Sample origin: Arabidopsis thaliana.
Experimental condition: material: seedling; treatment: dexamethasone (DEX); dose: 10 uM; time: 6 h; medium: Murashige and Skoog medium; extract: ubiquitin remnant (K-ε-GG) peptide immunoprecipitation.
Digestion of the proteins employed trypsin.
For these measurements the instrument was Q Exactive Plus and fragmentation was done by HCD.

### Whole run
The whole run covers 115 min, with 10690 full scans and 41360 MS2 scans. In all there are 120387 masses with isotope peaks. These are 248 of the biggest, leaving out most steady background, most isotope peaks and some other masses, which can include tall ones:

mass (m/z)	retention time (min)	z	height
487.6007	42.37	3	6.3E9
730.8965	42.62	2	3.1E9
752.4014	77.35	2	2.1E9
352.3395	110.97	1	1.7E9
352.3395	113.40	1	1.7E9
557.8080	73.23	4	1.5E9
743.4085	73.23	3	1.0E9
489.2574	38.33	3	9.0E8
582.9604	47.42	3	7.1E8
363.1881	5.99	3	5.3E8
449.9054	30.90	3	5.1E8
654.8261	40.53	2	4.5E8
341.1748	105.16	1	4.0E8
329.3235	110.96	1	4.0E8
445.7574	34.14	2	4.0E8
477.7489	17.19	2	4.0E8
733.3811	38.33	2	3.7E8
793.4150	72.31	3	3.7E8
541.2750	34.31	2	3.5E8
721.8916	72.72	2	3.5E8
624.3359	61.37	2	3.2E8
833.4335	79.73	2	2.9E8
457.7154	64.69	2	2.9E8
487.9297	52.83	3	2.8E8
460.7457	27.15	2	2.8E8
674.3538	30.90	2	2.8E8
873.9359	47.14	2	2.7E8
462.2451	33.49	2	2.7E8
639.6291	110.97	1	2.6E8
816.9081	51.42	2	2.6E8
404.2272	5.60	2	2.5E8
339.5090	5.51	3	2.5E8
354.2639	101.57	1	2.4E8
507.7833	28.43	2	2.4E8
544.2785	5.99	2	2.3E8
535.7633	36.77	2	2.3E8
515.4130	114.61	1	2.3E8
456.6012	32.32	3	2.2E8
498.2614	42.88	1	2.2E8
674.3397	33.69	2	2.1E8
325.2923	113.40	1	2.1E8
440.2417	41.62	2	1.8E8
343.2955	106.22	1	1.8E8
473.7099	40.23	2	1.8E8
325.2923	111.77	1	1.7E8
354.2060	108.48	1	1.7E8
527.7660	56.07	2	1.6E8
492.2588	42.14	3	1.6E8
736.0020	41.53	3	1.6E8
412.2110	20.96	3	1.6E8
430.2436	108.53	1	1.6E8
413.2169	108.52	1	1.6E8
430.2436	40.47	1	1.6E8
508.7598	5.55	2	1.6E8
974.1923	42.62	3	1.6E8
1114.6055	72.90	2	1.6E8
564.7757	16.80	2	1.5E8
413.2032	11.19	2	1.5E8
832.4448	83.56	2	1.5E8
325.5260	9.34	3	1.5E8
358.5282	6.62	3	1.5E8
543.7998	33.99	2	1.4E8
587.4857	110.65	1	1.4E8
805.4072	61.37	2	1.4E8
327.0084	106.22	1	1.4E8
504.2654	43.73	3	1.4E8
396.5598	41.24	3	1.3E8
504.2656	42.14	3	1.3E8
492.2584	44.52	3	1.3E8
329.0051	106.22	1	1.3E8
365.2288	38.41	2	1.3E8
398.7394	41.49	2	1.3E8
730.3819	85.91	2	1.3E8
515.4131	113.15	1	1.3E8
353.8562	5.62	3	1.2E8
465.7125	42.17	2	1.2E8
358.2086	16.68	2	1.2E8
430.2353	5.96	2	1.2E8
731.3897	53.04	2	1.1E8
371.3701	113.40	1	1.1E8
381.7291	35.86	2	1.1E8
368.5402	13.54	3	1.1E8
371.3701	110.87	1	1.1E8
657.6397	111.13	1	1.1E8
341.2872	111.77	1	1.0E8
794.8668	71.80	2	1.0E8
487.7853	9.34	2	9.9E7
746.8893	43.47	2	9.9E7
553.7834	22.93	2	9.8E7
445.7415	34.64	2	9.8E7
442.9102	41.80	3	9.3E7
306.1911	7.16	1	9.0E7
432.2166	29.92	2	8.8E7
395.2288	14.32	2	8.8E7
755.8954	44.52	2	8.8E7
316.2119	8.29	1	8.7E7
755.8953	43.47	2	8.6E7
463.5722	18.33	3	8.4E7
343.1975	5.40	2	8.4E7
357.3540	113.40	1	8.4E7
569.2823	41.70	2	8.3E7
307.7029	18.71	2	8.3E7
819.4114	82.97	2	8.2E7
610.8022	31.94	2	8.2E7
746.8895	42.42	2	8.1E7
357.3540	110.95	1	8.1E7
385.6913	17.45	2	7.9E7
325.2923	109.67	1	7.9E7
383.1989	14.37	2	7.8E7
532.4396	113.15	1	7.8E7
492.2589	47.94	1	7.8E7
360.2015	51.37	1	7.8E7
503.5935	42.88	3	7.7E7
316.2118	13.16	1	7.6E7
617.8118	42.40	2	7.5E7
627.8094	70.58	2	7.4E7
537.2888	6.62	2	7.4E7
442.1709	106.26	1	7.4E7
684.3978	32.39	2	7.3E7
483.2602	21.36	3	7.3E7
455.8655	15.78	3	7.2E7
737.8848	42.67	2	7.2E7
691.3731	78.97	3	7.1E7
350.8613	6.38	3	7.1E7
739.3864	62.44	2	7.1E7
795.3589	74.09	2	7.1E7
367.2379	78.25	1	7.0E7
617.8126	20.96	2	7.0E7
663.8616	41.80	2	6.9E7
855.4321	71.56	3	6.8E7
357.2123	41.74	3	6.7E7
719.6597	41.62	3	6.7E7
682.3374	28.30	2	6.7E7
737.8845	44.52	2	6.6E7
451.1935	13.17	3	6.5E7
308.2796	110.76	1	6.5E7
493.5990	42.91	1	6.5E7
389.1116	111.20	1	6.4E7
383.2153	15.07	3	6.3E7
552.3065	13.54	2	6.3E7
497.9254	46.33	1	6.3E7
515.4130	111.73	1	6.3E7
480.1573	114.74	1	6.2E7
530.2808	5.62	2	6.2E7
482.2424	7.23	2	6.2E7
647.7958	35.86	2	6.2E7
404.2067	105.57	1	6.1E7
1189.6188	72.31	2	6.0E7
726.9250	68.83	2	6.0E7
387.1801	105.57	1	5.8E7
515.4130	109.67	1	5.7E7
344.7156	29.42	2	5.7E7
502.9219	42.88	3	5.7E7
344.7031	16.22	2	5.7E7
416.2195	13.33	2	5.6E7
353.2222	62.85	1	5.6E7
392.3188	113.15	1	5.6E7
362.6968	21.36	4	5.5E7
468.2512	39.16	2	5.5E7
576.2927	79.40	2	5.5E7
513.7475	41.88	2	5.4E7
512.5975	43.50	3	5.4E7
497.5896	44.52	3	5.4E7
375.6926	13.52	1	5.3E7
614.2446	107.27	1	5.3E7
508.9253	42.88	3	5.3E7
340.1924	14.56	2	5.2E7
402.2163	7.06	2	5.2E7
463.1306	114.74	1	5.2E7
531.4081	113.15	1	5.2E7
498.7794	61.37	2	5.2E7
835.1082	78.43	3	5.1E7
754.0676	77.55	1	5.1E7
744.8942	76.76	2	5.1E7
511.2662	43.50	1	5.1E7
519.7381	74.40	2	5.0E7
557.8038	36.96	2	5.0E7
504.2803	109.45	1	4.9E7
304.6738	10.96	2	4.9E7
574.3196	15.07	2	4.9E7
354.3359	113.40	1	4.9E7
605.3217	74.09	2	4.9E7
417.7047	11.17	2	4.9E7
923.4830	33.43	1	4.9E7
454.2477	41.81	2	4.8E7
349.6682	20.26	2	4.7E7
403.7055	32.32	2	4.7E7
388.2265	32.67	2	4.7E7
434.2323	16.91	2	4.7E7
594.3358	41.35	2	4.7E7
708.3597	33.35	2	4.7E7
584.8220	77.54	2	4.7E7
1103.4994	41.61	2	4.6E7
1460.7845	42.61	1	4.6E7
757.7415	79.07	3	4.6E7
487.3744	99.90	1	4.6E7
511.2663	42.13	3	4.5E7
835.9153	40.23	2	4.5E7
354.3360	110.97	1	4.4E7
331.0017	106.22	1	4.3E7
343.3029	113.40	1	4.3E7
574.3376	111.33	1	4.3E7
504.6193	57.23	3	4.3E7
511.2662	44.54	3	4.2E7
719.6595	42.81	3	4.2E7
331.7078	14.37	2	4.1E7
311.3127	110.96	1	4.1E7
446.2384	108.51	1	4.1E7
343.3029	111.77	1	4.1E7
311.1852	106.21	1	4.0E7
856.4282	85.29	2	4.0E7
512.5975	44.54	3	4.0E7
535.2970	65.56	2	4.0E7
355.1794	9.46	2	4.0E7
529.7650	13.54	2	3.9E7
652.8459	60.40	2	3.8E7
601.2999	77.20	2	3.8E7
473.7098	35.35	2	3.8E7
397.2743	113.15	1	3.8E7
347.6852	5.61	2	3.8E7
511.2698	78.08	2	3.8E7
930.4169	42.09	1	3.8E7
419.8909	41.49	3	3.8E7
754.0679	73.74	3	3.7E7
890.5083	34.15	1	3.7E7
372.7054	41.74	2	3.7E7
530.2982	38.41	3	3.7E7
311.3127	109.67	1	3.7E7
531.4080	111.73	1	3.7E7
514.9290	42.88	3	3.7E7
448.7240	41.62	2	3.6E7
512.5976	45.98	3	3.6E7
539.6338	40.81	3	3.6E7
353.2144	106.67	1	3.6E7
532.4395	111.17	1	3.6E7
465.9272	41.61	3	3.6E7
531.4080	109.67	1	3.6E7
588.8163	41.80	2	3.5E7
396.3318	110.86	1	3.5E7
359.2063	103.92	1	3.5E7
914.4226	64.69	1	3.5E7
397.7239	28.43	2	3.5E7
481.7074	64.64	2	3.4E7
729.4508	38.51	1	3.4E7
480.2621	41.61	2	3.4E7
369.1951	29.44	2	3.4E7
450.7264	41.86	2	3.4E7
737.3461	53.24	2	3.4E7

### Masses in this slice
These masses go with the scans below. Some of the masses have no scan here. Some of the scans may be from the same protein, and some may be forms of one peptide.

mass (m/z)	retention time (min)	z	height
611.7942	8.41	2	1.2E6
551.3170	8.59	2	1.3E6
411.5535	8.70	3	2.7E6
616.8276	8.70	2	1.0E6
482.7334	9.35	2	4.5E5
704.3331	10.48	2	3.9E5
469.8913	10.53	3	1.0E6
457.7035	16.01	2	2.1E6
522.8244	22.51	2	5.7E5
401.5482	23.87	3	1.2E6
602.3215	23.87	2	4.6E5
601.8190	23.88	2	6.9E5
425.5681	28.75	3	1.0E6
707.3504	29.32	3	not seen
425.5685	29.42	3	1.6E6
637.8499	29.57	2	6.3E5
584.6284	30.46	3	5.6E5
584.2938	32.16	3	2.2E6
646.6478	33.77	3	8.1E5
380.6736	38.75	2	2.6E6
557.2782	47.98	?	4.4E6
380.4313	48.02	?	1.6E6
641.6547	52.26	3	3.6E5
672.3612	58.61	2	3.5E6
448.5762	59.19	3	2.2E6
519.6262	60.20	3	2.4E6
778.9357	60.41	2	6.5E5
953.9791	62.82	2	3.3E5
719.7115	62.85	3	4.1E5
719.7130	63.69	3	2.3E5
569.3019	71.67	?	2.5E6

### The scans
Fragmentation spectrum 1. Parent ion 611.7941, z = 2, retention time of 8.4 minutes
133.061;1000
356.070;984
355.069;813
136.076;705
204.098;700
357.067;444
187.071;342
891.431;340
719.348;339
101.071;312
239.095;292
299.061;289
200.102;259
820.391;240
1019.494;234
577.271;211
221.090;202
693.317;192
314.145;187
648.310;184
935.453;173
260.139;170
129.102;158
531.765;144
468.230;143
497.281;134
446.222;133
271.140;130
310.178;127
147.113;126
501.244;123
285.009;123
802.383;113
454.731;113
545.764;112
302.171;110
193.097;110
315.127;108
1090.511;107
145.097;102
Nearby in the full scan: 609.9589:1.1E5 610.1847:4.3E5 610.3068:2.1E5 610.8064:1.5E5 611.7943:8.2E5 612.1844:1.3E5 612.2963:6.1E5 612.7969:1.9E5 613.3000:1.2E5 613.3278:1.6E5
Interpreted peaks: 101.07 -> Imm-Q, 133.06 -> y1, 136.08 -> Imm-Y, 187.07 -> y2-NH3, 193.10 -> a2, 200.10 -> int AQ, 204.10 -> y2, 221.09 -> b2, 271.14 -> int AQA, 314.15 -> y3-H2O, 315.13 -> y3-NH3, 446.22 -> b9²⁺, 501.24 -> b10-H2O²⁺, 545.76 -> b11²⁺, 577.27 -> b5, 648.31 -> b6, 719.35 -> b7, 802.38 -> b8-H2O, 820.39 -> b8, 891.43 -> b9, 1019.49 -> b10, 1090.51 -> b11
Best hit: YGGGK[+114.0429]AATAQAN [very strong, 99%]

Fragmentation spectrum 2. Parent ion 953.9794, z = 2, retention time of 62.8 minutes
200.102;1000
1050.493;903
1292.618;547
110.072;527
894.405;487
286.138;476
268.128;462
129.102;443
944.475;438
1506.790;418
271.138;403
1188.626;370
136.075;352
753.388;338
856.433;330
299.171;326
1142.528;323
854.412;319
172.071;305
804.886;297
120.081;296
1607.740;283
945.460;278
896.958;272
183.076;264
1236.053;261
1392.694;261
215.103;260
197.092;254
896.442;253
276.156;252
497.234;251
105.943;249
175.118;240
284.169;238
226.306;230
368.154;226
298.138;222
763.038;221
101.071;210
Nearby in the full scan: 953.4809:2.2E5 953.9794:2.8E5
Interpreted peaks: 101.07 -> Imm-Q, 129.10 -> y1-H2O, 183.08 -> b2-NH3, 200.10 -> b2, 276.16 -> y2, 299.17 -> b3, 497.23 -> y8²⁺, 894.41 -> y7, 896.44 -> b8-NH3, 944.48 -> precursor-H2O²⁺, 1050.49 -> y9, 1292.62 -> y10
Best hit: AQVSEVK[+114.0429]GVMMENIEK with an M+1 precursor [strong, 90%]

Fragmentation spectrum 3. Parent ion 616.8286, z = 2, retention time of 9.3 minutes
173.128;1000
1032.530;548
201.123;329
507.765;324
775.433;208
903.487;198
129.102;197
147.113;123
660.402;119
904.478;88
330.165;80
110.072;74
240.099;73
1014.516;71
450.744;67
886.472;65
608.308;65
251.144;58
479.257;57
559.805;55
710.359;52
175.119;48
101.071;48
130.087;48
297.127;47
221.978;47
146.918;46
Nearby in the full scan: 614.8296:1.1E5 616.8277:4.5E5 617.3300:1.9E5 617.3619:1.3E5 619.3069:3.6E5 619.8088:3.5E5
Interpreted peaks: 101.07 -> Imm-Q, 129.10 -> y1-H2O, 130.09 -> y1-NH3, 147.11 -> y1, 173.13 -> a2, 201.12 -> b2, 330.17 -> b3, 507.77 -> y8-H2O²⁺, 608.31 -> precursor-NH3²⁺, 660.40 -> y5, 775.43 -> y6, 903.49 -> y7, 1014.52 -> y8-H2O, 1032.53 -> y8
Best hit: TVEQDGK[+114.0429]TIK [very strong, 99%]

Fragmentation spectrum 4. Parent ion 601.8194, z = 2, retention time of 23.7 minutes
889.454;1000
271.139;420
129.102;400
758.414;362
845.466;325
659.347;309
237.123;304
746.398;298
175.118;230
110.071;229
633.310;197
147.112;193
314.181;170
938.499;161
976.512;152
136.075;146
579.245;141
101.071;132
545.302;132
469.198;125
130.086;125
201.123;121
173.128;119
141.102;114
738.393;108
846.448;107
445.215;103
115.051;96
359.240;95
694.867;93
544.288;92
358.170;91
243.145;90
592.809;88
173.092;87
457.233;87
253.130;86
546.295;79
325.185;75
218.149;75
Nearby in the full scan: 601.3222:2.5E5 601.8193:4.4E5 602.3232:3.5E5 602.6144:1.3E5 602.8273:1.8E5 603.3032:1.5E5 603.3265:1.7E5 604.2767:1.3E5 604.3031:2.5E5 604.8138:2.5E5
Interpreted peaks: 175.12 -> y1, 314.18 -> b2, 359.24 -> y3, 544.29 -> b4, 545.30 -> y5, 592.81 -> precursor-H2O²⁺, 659.35 -> y6, 758.41 -> y7, 889.45 -> y8
Best hit: AK[+114.0429]MVNADLAR [very strong, 99%]

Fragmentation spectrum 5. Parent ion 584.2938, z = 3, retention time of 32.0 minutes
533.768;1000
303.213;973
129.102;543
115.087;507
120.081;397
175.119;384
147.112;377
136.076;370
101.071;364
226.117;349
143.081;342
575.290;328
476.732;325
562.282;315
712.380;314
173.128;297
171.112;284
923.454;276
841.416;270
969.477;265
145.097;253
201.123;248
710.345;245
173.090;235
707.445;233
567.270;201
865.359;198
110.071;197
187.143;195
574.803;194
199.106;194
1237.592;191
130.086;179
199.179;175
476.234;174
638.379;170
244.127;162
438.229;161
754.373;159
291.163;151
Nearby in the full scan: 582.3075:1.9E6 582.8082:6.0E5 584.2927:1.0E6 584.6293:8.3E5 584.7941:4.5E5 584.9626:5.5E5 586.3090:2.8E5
Interpreted peaks: 101.07 -> Imm-Q, 115.09 -> a2, 120.08 -> Imm-F, 129.10 -> y1-H2O, 130.09 -> y1-NH3, 143.08 -> b2, 147.11 -> y1, 226.12 -> b3-H2O, 244.13 -> b3, 291.16 -> y3, 438.23 -> y4, 562.28 -> y9²⁺, 567.27 -> y5, 710.35 -> y12-NH3²⁺, 754.37 -> y13²⁺, 923.45 -> y7, 1237.59 -> y10
Best hit: AATAQANSLNK[+114.0429]EFGSK [very strong, 99%]

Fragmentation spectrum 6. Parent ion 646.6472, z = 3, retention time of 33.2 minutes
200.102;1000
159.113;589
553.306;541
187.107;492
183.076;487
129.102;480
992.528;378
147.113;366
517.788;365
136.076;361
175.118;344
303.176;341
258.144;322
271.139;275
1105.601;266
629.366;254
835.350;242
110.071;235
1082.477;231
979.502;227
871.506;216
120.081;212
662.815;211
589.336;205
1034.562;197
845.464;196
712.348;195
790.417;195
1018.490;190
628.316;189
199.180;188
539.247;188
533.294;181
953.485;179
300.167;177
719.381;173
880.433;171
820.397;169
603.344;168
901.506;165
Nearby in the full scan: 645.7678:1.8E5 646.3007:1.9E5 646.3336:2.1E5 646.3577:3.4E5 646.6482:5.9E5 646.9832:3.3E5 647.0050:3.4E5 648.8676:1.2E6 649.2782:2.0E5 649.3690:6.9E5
Interpreted peaks: 129.10 -> y1-H2O, 147.11 -> y1, 183.08 -> b2-NH3, 200.10 -> b2, 258.14 -> y2-H2O, 662.82 -> y10²⁺, 712.35 -> y11²⁺, 1018.49 -> y9-CH4SO, 1082.48 -> y9
Best hit: AQVSEVK[+114.0429]GVM[+15.9949]M[+15.9949]ENIEK [strong, 90%]

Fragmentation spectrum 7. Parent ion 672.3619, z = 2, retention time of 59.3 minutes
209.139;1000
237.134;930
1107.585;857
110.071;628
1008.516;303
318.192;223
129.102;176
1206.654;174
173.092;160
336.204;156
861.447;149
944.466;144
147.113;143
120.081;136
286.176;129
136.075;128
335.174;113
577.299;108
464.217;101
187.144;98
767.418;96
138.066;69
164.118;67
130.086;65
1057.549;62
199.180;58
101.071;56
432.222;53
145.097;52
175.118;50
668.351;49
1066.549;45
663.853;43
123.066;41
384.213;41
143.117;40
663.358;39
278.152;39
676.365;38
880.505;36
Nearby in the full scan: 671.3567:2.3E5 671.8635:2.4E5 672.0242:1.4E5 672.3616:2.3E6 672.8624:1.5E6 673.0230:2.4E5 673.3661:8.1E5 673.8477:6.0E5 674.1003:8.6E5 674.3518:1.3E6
Interpreted peaks: 101.07 -> Imm-Q, 110.07 -> Imm-H, 120.08 -> Imm-F, 129.10 -> y1-H2O, 130.09 -> y1-NH3, 147.11 -> y1, 209.14 -> a2, 237.13 -> b2, 278.15 -> y2, 318.19 -> b3-H2O, 335.17 -> y3, 336.20 -> b3, 384.21 -> b7²⁺, 432.22 -> int VFGQ, 464.22 -> y4, 577.30 -> y5, 663.36 -> precursor-H2O²⁺, 663.85 -> precursor-NH3²⁺, 668.35 -> b6, 676.37 -> y6, 767.42 -> b7, 861.45 -> y8, 880.51 -> b8, 1008.52 -> y9, 1107.59 -> y10, 1206.65 -> y11
Best hit: HVVFGQVIEGMK [very strong, 99%]

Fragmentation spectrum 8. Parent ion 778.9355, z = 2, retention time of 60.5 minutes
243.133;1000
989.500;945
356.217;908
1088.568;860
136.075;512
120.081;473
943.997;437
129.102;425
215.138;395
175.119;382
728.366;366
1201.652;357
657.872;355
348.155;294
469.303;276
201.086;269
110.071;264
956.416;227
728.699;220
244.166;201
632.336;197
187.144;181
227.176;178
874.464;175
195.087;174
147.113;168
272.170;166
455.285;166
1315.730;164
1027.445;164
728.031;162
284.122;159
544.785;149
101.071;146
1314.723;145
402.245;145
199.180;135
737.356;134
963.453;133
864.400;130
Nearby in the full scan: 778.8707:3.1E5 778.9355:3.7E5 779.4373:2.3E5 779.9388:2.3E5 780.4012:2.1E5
Interpreted peaks: 175.12 -> y1, 199.18 -> int LL-CO, 215.14 -> a2, 227.18 -> int LL, 243.13 -> b2, 356.22 -> b3, 402.25 -> y3, 455.29 -> int ELLV, 469.30 -> b4, 544.79 -> y8²⁺, 632.34 -> y5, 657.87 -> y10²⁺, 989.50 -> y7, 1088.57 -> y8, 1201.65 -> y9
Best hit: IELLVDK[+114.0429]TENLR [very strong, 99%]

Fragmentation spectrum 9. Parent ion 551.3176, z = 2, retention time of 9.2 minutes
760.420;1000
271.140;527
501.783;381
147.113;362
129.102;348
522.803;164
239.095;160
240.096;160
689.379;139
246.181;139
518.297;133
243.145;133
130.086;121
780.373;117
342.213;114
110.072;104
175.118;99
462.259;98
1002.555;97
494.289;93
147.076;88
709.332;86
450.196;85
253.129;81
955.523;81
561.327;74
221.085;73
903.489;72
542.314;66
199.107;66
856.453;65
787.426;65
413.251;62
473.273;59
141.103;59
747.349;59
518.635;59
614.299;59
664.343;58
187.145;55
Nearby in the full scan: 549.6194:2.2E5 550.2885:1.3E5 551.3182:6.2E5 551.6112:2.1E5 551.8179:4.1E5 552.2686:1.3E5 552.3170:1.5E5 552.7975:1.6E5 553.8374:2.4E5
Interpreted peaks: 129.10 -> y1-H2O, 130.09 -> y1-NH3, 147.11 -> y1, 246.18 -> y2, 342.21 -> b2, 413.25 -> b3, 462.26 -> y4, 501.78 -> y8²⁺, 542.31 -> precursor-H2O²⁺, 561.33 -> y5, 689.38 -> y6, 760.42 -> y7, 856.45 -> b7, 955.52 -> b8, 1002.56 -> y8
Best hit: VK[+114.0429]AQVSEVK [very strong, 99%]

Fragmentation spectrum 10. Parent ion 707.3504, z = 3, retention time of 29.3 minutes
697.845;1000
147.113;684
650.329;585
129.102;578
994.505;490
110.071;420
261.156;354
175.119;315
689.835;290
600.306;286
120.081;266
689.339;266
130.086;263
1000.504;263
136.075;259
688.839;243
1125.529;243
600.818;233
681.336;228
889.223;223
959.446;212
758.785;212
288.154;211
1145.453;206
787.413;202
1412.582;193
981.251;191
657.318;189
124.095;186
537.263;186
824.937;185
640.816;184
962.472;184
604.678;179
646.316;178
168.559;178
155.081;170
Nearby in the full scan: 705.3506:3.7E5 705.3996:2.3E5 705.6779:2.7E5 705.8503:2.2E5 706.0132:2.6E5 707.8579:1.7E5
Interpreted peaks: no assignments
Best hit: none found

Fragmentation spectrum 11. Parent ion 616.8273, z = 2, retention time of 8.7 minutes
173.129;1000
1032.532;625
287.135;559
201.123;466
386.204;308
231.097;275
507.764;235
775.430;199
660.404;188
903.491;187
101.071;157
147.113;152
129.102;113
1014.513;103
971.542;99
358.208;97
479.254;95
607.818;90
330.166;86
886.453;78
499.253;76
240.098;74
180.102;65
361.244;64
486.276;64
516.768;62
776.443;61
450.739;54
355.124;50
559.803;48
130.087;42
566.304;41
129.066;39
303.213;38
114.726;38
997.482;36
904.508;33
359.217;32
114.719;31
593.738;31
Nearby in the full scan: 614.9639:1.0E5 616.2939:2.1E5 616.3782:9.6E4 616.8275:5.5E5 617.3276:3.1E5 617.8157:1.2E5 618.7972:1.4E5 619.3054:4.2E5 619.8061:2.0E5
The same precursor as scan 3. The peaks in common include that scan's b2, b3, y1, y5, y6, y7 and y8.
Interpreted peaks: 101.07 -> Imm-Q, 129.10 -> y1-H2O, 130.09 -> y1-NH3, 147.11 -> y1, 173.13 -> a2, 201.12 -> b2, 330.17 -> b3, 361.24 -> y3, 507.76 -> y8-H2O²⁺, 516.77 -> y8²⁺, 566.30 -> y9²⁺, 607.82 -> precursor-H2O²⁺, 660.40 -> y5, 775.43 -> y6, 903.49 -> y7, 1014.51 -> y8-H2O, 1032.53 -> y8
Best hit: TVEQDGK[+114.0429]TIK [very strong, 99%]

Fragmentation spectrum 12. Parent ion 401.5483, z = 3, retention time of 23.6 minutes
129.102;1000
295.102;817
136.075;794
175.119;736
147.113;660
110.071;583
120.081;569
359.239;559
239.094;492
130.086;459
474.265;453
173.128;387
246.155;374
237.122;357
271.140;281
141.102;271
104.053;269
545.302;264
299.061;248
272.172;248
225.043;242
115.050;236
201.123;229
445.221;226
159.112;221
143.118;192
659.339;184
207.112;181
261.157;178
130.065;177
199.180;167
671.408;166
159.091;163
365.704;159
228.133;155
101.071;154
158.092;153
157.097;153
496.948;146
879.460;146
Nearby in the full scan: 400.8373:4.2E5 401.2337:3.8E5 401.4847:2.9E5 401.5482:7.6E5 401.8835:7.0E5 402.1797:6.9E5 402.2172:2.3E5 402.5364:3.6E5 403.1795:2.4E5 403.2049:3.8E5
The same neutral mass as scan 4, at another charge and at about the same time. The peaks in common include that scan's y1, y3, y5 and y6.
Interpreted peaks: 104.05 -> Imm-M, 158.09 -> y1-NH3, 175.12 -> y1, 246.16 -> y2, 359.24 -> y3, 445.22 -> b3, 474.27 -> y4, 545.30 -> y5, 659.34 -> y6
Best hit: AK[+114.0429]MVNADLAR [very strong, 99%]

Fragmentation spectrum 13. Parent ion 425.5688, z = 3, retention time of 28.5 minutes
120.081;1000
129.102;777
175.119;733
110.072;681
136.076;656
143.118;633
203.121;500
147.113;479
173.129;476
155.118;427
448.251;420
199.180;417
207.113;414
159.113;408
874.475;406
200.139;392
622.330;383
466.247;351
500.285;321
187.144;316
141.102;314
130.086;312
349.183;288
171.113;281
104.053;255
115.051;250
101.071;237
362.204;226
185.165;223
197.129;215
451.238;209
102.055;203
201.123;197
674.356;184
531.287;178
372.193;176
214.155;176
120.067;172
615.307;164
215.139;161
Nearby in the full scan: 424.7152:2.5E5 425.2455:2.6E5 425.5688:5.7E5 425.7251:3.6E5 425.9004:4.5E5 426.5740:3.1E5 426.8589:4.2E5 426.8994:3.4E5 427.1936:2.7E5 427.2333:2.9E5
Interpreted peaks: 101.07 -> Imm-Q, 102.06 -> Imm-E, 104.05 -> Imm-M, 175.12 -> y1, 203.12 -> a2, 674.36 -> y4, 874.48 -> y6
Best hit: VMAVSLK[+114.0429]EQR [moderate, 65%]; alternatively none of these [very weak, 35%]

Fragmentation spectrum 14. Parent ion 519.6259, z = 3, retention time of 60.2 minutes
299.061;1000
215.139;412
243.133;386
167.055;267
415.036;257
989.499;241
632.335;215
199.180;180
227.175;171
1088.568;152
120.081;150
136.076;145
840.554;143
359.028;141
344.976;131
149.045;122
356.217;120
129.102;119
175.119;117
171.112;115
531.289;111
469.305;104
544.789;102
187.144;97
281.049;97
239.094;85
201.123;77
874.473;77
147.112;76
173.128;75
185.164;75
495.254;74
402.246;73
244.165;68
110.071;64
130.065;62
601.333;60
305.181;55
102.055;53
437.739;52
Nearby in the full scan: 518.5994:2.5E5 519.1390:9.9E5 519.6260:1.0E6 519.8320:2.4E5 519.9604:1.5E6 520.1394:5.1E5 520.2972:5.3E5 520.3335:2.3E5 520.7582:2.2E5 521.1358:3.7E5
Same neutral mass as scan 8, in a different charge state and at about the same time. Shared peaks include that scan's b3, b4, y1, y3, y5, y7, y8 and y8²⁺.
Interpreted peaks: 102.06 -> Imm-E, 175.12 -> y1, 215.14 -> a2, 243.13 -> b2, 356.22 -> b3, 402.25 -> y3, 437.74 -> y6²⁺, 469.31 -> b4, 495.25 -> y7²⁺, 531.29 -> y4, 544.79 -> y8²⁺, 601.33 -> y9²⁺, 632.34 -> y5, 874.47 -> y6, 989.50 -> y7, 1088.57 -> y8
Best hit: IELLVDK[+114.0429]TENLR [very strong, 99%]

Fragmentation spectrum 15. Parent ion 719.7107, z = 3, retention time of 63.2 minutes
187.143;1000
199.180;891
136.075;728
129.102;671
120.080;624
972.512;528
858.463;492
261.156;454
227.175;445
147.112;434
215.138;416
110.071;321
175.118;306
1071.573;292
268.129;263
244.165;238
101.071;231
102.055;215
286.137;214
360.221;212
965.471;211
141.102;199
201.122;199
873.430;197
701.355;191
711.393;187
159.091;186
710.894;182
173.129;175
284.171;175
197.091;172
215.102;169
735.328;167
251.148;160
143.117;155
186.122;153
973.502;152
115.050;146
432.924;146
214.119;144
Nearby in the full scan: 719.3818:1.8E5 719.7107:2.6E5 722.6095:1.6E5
Interpreted peaks: 101.07 -> Imm-Q, 102.06 -> Imm-E, 129.10 -> y1-H2O, 147.11 -> y1, 199.18 -> a2, 227.18 -> b2, 858.46 -> y7, 965.47 -> y17²⁺, 972.51 -> y8, 1071.57 -> y9
Best hit: IINSDEVQSVVNPIK[+114.0429]DGSK with an M+1 precursor [weak, 50%]; alternatively IINSDEVQSVVNPIKDGSK[+114.0429] with an M+1 precursor [very weak, 35%]; alternatively none of these [very weak, 15%]

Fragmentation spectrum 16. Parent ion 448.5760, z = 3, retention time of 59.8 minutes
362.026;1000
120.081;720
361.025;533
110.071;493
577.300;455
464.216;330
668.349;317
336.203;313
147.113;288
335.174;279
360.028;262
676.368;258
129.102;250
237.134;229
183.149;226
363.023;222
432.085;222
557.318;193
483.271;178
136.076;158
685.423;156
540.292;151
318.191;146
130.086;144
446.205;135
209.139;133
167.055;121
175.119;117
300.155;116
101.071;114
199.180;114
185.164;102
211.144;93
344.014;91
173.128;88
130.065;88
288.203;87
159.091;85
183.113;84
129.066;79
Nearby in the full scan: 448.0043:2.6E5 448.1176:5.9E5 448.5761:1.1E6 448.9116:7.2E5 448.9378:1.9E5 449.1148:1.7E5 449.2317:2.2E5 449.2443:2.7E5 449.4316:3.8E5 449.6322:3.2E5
Same neutral mass as scan 7, at another charge and at about the same time. Recurring here: that scan's b2, b3, b6, y1, y3, y4, y5 and y6.
Interpreted peaks: 101.07 -> Imm-Q, 110.07 -> Imm-H, 120.08 -> Imm-F, 129.10 -> y1-H2O, 130.09 -> y1-NH3, 147.11 -> y1, 209.14 -> a2, 237.13 -> b2, 300.16 -> int IEG, 318.19 -> b3-H2O, 335.17 -> y3, 336.20 -> b3, 446.21 -> y4-H2O, 464.22 -> y4, 483.27 -> b4, 540.29 -> b5, 577.30 -> y5, 668.35 -> b6, 676.37 -> y6
Best hit: HVVFGQVIEGMK [very strong, 99%]

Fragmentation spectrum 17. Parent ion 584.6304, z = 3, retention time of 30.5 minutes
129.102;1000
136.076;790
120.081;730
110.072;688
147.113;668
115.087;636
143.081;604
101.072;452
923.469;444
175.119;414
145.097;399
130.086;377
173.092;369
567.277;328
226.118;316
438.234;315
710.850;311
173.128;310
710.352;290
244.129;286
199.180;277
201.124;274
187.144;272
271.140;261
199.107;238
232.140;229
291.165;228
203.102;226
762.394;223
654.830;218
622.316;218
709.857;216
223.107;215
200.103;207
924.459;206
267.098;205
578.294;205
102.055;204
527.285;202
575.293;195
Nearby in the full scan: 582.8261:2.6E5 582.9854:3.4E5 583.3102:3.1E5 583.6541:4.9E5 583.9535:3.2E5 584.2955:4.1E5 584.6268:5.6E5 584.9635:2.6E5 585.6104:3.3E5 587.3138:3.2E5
Interpreted peaks: 101.07 -> Imm-Q, 102.06 -> Imm-E, 115.09 -> a2, 120.08 -> Imm-F, 129.10 -> y1-H2O, 130.09 -> y1-NH3, 143.08 -> b2, 145.10 -> int AT-CO, 147.11 -> y1, 173.09 -> int AT, 173.13 -> int SL-CO, 200.10 -> int AQ, 201.12 -> int SL, 226.12 -> b3-H2O, 244.13 -> b3, 271.14 -> int AQA, 291.17 -> y3, 438.23 -> y4, 567.28 -> y5, 578.29 -> precursor-H2O³⁺, 654.83 -> y11²⁺, 709.86 -> y12-H2O²⁺, 710.35 -> y12-NH3²⁺, 710.85 -> y12-NH3²⁺ 13C, 924.46 -> b10-H2O
Best hit: AATAQANSLNK[+114.0429]EFGSK with an M+1 precursor [very strong, 99%]

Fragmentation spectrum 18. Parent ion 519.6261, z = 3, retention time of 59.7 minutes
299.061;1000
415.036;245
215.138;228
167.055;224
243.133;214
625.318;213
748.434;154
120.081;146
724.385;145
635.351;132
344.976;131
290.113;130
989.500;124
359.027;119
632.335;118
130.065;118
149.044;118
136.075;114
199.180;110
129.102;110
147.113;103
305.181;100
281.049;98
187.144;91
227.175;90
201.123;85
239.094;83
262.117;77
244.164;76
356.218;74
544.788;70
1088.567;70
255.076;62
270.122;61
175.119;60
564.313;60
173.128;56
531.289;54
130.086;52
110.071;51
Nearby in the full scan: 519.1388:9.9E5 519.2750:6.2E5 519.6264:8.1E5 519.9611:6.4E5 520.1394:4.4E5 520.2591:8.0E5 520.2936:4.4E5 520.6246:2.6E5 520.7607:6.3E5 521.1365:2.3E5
The same neutral mass as scan 8, in a different charge state. Recurring here: scan 8's b2, b3, y1, y5, y7, y8 and y8²⁺.
Interpreted peaks: 175.12 -> y1, 215.14 -> a2, 243.13 -> b2, 356.22 -> b3, 531.29 -> y4, 544.79 -> y8²⁺, 632.34 -> y5, 989.50 -> y7, 1088.57 -> y8
Best hit: IELLVDK[+114.0429]TENLR [very strong, 99%]

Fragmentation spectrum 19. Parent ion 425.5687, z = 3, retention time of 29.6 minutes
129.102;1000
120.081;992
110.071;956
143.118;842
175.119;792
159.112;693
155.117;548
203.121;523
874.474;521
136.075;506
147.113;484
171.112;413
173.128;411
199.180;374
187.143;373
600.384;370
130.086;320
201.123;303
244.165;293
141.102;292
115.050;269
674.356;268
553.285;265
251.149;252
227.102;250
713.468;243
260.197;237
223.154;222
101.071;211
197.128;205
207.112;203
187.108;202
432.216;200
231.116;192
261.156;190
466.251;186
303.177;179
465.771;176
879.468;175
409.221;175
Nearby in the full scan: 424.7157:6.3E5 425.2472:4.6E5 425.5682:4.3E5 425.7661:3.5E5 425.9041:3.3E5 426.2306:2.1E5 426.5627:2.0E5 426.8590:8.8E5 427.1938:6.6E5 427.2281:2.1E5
Interpreted peaks: 101.07 -> Imm-Q, 175.12 -> y1, 203.12 -> a2, 231.12 -> b2, 303.18 -> y2, 432.22 -> y3, 674.36 -> y4, 874.47 -> y6
Best hit: VMAVSLK[+114.0429]EQR [very strong, 99%]

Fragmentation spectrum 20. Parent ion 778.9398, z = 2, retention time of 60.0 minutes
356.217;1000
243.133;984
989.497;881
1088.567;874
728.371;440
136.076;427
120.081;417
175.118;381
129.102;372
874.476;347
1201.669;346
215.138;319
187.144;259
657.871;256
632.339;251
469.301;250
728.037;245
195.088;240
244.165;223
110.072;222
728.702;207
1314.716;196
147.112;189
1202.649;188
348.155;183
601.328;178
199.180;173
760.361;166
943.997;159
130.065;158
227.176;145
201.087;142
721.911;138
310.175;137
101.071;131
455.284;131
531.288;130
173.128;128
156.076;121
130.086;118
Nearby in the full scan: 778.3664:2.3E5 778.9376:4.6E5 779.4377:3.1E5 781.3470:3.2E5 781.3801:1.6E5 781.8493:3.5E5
The same neutral mass as scan 18, in a different charge state and at about the same time. Shared peaks include scan 18's b2, b3, y1, y4, y5, y7 and y8.
Interpreted peaks: 175.12 -> y1, 199.18 -> int LL-CO, 215.14 -> a2, 227.18 -> int LL, 243.13 -> b2, 356.22 -> b3, 455.28 -> int ELLV, 469.30 -> b4, 531.29 -> y4, 601.33 -> y9²⁺, 632.34 -> y5, 657.87 -> y10²⁺, 874.48 -> y6, 989.50 -> y7, 1088.57 -> y8
Best hit: IELLVDK[+114.0429]TENLR [very strong, 99%]

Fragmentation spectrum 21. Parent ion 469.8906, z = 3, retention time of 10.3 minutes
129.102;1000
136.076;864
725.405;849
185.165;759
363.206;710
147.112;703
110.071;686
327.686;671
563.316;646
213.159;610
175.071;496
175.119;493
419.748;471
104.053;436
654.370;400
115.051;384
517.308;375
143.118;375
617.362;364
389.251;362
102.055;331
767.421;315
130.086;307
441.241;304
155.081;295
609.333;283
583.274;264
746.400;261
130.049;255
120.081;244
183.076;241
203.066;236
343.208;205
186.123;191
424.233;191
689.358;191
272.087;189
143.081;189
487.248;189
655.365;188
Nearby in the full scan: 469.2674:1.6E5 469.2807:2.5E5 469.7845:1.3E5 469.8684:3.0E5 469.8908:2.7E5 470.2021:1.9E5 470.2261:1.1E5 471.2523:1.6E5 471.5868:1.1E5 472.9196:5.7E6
Interpreted peaks: 102.06 -> a1, 129.10 -> y1-H2O, 130.09 -> y1-NH3, 147.11 -> y1, 183.08 -> b2-H2O, 389.25 -> y2, 424.23 -> y6²⁺, 487.25 -> y8-H2O²⁺, 617.36 -> y4, 746.40 -> y5
Best hit: EATDSGTEDLK[+114.0429]K [strong, 90%]

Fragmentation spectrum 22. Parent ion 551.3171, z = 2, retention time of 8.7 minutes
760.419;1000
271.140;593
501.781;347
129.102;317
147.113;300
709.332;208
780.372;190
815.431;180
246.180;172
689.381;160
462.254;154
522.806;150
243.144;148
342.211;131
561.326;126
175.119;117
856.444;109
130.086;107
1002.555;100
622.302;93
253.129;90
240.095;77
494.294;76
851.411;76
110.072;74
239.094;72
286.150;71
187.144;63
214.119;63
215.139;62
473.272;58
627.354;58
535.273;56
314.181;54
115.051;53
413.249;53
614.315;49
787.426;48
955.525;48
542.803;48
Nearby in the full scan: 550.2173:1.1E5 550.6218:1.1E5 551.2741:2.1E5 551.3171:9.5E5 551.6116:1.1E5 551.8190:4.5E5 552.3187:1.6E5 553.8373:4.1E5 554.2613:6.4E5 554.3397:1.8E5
The same precursor as scan 9. Recurring here: that scan's y1, y2, y4, y5, y6, y7, y8 and y8²⁺.
Interpreted peaks: 129.10 -> y1-H2O, 130.09 -> y1-NH3, 147.11 -> y1, 246.18 -> y2, 314.18 -> int K[+114.0429]A, 342.21 -> b2, 413.25 -> b3, 462.25 -> y4, 501.78 -> y8²⁺, 542.80 -> precursor-NH3²⁺, 561.33 -> y5, 689.38 -> y6, 760.42 -> y7, 856.44 -> b7, 955.53 -> b8, 1002.56 -> y8
Best hit: VK[+114.0429]AQVSEVK [very strong, 99%]

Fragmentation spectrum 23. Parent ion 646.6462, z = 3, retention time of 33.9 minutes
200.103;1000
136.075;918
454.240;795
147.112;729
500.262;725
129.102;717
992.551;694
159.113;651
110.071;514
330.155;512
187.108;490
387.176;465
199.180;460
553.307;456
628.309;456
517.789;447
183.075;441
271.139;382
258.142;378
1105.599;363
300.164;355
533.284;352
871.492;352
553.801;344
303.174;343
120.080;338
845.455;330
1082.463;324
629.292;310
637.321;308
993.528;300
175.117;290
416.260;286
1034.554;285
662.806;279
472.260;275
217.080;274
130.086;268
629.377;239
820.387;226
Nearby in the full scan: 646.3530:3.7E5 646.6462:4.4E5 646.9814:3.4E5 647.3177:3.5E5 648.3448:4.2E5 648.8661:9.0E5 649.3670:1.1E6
Same precursor as scan 6. The peaks in common include scan 6's b2, y1 and y10²⁺.
Interpreted peaks: 129.10 -> y1-H2O, 130.09 -> y1-NH3, 147.11 -> y1, 183.08 -> b2-NH3, 200.10 -> b2, 258.14 -> y2-H2O, 662.81 -> y10²⁺, 820.39 -> y13²⁺
Best hit: AQVSEVK[+114.0429]GVM[+15.9949]M[+15.9949]ENIEK [strong, 90%]

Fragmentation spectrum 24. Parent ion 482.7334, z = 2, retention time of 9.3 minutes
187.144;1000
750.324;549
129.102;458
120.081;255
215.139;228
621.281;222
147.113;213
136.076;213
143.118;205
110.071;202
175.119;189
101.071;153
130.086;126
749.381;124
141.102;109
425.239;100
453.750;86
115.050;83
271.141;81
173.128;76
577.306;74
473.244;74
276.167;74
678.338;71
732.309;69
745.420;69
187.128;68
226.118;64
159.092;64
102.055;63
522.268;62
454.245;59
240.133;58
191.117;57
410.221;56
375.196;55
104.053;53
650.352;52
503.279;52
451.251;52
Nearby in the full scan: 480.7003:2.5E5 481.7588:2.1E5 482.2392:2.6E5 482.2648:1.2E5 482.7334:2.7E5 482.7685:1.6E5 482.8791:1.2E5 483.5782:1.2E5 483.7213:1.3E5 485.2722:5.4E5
Interpreted peaks: 102.06 -> Imm-E, 175.12 -> y1, 187.14 -> a2, 215.14 -> b2, 276.17 -> y2, 621.28 -> y5, 732.31 -> y6-H2O, 750.32 -> y6
Best hit: TLESQ[+0.9840]ETR [strong, 95%]

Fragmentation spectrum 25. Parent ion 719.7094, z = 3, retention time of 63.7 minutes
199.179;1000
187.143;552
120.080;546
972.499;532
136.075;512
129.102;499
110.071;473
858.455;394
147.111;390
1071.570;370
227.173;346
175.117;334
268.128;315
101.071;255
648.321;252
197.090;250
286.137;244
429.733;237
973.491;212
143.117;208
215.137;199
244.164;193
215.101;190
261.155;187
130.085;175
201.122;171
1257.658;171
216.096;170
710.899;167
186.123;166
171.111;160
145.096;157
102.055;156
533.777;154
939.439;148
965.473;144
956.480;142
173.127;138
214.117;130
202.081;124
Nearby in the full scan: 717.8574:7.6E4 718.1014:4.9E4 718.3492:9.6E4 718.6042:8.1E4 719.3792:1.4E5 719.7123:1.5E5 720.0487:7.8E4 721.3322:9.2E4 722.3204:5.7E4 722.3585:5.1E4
Interpreted peaks: 101.07 -> Imm-Q, 102.06 -> Imm-E, 129.10 -> y1-H2O, 130.09 -> y1-NH3, 147.11 -> y1, 199.18 -> a2, 227.17 -> b2, 429.73 -> y7²⁺, 648.32 -> y5, 858.46 -> y7, 965.47 -> y17²⁺, 972.50 -> y8, 1071.57 -> y9, 1257.66 -> y11
Best hit: IINSDEVQSVVNPIK[+114.0429]DGSK with an M+1 precursor [moderate, 75%]; alternatively IIN[+0.9840]SDEVQSVVNPIK[+114.0429]DGSK [very weak, 10%]; alternatively none of these [very weak, 15%]

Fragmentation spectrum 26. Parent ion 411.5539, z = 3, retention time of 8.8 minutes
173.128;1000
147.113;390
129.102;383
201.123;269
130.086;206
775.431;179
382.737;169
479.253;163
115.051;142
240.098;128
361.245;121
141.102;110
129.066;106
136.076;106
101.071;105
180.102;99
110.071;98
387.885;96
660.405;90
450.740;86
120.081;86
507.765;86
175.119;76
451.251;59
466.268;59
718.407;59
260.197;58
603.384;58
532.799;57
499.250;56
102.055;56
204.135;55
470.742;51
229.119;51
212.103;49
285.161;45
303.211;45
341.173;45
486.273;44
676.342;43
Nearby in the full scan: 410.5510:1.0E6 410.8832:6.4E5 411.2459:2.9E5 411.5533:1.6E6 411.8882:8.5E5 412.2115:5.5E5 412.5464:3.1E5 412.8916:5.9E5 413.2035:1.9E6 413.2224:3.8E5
Same neutral mass as scan 11, in a different charge state and at about the same time. Shared peaks include scan 11's b2, y1, y3, y5 and y6.
Interpreted peaks: 101.07 -> Imm-Q, 102.06 -> Imm-E, 129.10 -> y1-H2O, 130.09 -> y1-NH3, 147.11 -> y1, 173.13 -> a2, 201.12 -> b2, 229.12 -> int VE, 260.20 -> y2, 361.25 -> y3, 507.77 -> y8-H2O²⁺, 603.38 -> y4, 660.41 -> y5, 775.43 -> y6
Best hit: TVEQDGK[+114.0429]TIK [very strong, 99%]

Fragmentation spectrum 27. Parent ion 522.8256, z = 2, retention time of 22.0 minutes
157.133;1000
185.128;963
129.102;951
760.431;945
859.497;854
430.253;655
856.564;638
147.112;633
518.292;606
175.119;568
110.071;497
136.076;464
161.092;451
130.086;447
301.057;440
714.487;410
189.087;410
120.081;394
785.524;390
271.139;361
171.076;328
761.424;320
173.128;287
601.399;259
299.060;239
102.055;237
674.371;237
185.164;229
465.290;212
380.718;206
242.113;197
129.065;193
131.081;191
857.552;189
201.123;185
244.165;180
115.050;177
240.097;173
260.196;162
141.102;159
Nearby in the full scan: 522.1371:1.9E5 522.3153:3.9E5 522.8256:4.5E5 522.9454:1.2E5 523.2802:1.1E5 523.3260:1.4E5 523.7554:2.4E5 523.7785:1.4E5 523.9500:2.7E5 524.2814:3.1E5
Interpreted peaks: 129.10 -> y1-H2O, 130.09 -> y1-NH3, 147.11 -> y1, 161.09 -> a2, 171.08 -> b2-H2O, 189.09 -> b2, 242.11 -> b3-H2O, 260.20 -> y2, 601.40 -> y4, 714.49 -> y5, 785.52 -> y6, 856.56 -> y7
Best hit: TSAAIK[+114.0429]VLK [very strong, 99%]

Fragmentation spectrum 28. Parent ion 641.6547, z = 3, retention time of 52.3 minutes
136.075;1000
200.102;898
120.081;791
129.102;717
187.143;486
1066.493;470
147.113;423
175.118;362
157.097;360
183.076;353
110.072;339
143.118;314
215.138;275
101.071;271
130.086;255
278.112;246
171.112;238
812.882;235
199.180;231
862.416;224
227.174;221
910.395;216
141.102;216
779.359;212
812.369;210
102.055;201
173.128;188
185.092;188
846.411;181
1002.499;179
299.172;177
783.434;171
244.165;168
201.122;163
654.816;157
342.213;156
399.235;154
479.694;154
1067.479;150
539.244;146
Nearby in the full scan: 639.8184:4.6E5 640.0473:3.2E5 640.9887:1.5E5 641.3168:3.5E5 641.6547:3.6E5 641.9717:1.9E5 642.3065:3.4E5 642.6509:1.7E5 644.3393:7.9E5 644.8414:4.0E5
Interpreted peaks: 101.07 -> Imm-Q, 102.06 -> Imm-E, 129.10 -> y1-H2O, 130.09 -> y1-NH3, 147.11 -> y1, 183.08 -> b2-NH3, 200.10 -> b2, 299.17 -> b3, 399.24 -> int VK[+114.0429]G, 654.82 -> y10²⁺, 779.36 -> y6, 910.40 -> y7, 1066.49 -> y9
Best hit: AQVSEVK[+114.0429]GVMM[+15.9949]ENIEK with an M+1 precursor [strong, 85%]; alternatively none of these [very weak, 15%]

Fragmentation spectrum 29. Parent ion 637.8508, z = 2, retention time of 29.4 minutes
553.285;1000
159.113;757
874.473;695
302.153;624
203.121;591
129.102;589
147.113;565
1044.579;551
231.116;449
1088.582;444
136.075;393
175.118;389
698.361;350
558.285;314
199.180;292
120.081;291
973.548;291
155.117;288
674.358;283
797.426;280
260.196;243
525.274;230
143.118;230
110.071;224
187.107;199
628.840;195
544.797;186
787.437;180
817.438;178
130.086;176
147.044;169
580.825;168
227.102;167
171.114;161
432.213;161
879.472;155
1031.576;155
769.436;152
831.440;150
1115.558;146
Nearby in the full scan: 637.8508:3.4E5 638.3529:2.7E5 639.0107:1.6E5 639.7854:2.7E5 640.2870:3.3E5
The same neutral mass as scan 19, at another charge and at about the same time. The peaks in common include scan 19's b2, y1, y4 and y6.
Interpreted peaks: 175.12 -> y1, 203.12 -> a2, 231.12 -> b2, 302.15 -> b3, 628.84 -> precursor-H2O²⁺, 674.36 -> y4, 769.44 -> y5-H2O, 787.44 -> y5, 874.47 -> y6, 973.55 -> y7, 1044.58 -> y8
Best hit: VMAVSLK[+114.0429]EQR [very strong, 99%]

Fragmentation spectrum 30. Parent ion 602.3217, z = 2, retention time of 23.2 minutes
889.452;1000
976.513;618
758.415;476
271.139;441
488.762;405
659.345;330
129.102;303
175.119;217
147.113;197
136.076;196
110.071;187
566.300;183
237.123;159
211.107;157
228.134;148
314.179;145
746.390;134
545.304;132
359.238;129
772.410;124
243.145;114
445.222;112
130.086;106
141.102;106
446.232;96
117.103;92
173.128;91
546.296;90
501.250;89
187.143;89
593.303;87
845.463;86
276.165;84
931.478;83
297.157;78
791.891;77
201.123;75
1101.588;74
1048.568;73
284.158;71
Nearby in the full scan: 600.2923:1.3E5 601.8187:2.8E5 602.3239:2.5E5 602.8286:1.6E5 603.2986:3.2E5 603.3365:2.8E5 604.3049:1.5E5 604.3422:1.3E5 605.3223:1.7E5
Interpreted peaks: 175.12 -> y1, 297.16 -> b2-NH3, 314.18 -> b2, 359.24 -> y3, 445.22 -> b3, 545.30 -> y5, 566.30 -> y9²⁺, 593.30 -> precursor-NH3²⁺, 659.35 -> y6, 758.42 -> y7, 889.45 -> y8
Best hit: AK[+114.0429]MVNADLAR with an M+1 precursor [very strong, 99%]

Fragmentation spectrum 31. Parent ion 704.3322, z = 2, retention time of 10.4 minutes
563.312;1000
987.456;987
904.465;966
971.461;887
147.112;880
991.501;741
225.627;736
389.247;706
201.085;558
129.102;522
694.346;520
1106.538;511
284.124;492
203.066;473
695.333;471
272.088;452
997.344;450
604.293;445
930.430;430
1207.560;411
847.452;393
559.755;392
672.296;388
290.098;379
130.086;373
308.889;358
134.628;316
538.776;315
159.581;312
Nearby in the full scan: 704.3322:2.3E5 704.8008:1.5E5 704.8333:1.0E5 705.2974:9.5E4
Interpreted peaks: 129.10 -> y1-H2O, 130.09 -> y1-NH3, 147.11 -> y1, 201.09 -> b2, 203.07 -> int DS, 284.12 -> b3-H2O, 389.25 -> y2, 604.29 -> y10²⁺, 695.33 -> precursor-H2O²⁺, 847.45 -> y6, 904.47 -> y7, 991.50 -> y8, 1106.54 -> y9, 1207.56 -> y10
Best hit: EATDSGTEDLK[+114.0429]K [very strong, 98%]

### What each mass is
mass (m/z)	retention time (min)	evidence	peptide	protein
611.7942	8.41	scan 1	YGGGK[+114.0429]AATAQAN	VAMP721 (or a close relative)
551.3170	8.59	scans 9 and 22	VK[+114.0429]AQVSEVK	VAMP721 (or a close relative)
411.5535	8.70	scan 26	TVEQDGK[+114.0429]TIK	RABD2C (or a close relative)
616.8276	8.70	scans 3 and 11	TVEQDGK[+114.0429]TIK	RABD2C (or a close relative)
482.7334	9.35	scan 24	TLESQ[+0.9840]ETR	CYP20-3
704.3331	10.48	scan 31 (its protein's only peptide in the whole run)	EATDSGTEDLK[+114.0429]K	FIS1A (rests on one peptide)
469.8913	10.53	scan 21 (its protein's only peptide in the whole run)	EATDSGTEDLK[+114.0429]K	FIS1A (rests on one peptide)
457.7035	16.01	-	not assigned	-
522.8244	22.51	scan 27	TSAAIK[+114.0429]VLK	RPL4D (or a close relative)
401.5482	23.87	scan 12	AK[+114.0429]MVNADLAR	RPL4D (or a close relative)
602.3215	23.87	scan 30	AK[+114.0429]MVNADLAR with an M+1 precursor	RPL4D (or a close relative)
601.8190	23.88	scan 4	AK[+114.0429]MVNADLAR	RPL4D (or a close relative)
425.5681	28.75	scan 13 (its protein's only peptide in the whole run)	VMAVSLK[+114.0429]EQR (uncertain)	ECT3, if the peptide is right (rests on one peptide)
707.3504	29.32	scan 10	not assigned	-
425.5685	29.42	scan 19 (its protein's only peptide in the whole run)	VMAVSLK[+114.0429]EQR	ECT3 (rests on one peptide)
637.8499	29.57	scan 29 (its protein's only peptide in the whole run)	VMAVSLK[+114.0429]EQR	ECT3 (rests on one peptide)
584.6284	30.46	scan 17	AATAQANSLNK[+114.0429]EFGSK with an M+1 precursor	VAMP721 (or a close relative)
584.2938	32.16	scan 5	AATAQANSLNK[+114.0429]EFGSK	VAMP721 (or a close relative)
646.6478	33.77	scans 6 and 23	AQVSEVK[+114.0429]GVM[+15.9949]M[+15.9949]ENIEK	VAMP721 (or a close relative)
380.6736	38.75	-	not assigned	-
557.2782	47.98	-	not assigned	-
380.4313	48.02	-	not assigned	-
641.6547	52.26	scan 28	AQVSEVK[+114.0429]GVMM[+15.9949]ENIEK with an M+1 precursor	VAMP721 (or a close relative)
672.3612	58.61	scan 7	HVVFGQVIEGMK	CYP20-3
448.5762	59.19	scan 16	HVVFGQVIEGMK	CYP20-3
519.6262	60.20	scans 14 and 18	IELLVDK[+114.0429]TENLR	VAMP721 (or a close relative)
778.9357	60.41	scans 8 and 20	IELLVDK[+114.0429]TENLR	VAMP721 (or a close relative)
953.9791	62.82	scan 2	AQVSEVK[+114.0429]GVMMENIEK with an M+1 precursor	VAMP721 (or a close relative)
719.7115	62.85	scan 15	IINSDEVQSVVNPIK[+114.0429]DGSK with an M+1 precursor (site uncertain)	RPL4D
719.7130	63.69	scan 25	IINSDEVQSVVNPIK[+114.0429]DGSK with an M+1 precursor (uncertain)	RPL4D
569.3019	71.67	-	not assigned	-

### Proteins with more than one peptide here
- Scans 1, 2, 5, 6, 8, 9, 14, 17, 18, 20, 22, 23 and 28: 5 peptides of Vesicle-associated membrane protein 721 (VAMP721, Q9ZTW3). These scans cover residues 93-113, 134-151 and 159-170 of its 219 residues. Each could also come from a close relative.
- Scans 4, 12, 15, 25, 27 and 30: 3 peptides of Large ribosomal subunit protein uL4y (RPL4D, P49691). These scans cover residues 170-178 and 289-317 of its 407 residues. 2 of the peptides could also come from a close relative.
- Scans 7, 16 and 24: 2 peptides of Peptidyl-prolyl cis-trans isomerase CYP20-3, chloroplastic (CYP20-3, P34791). These scans cover residues 217-228 and 232-239 of its 260 residues.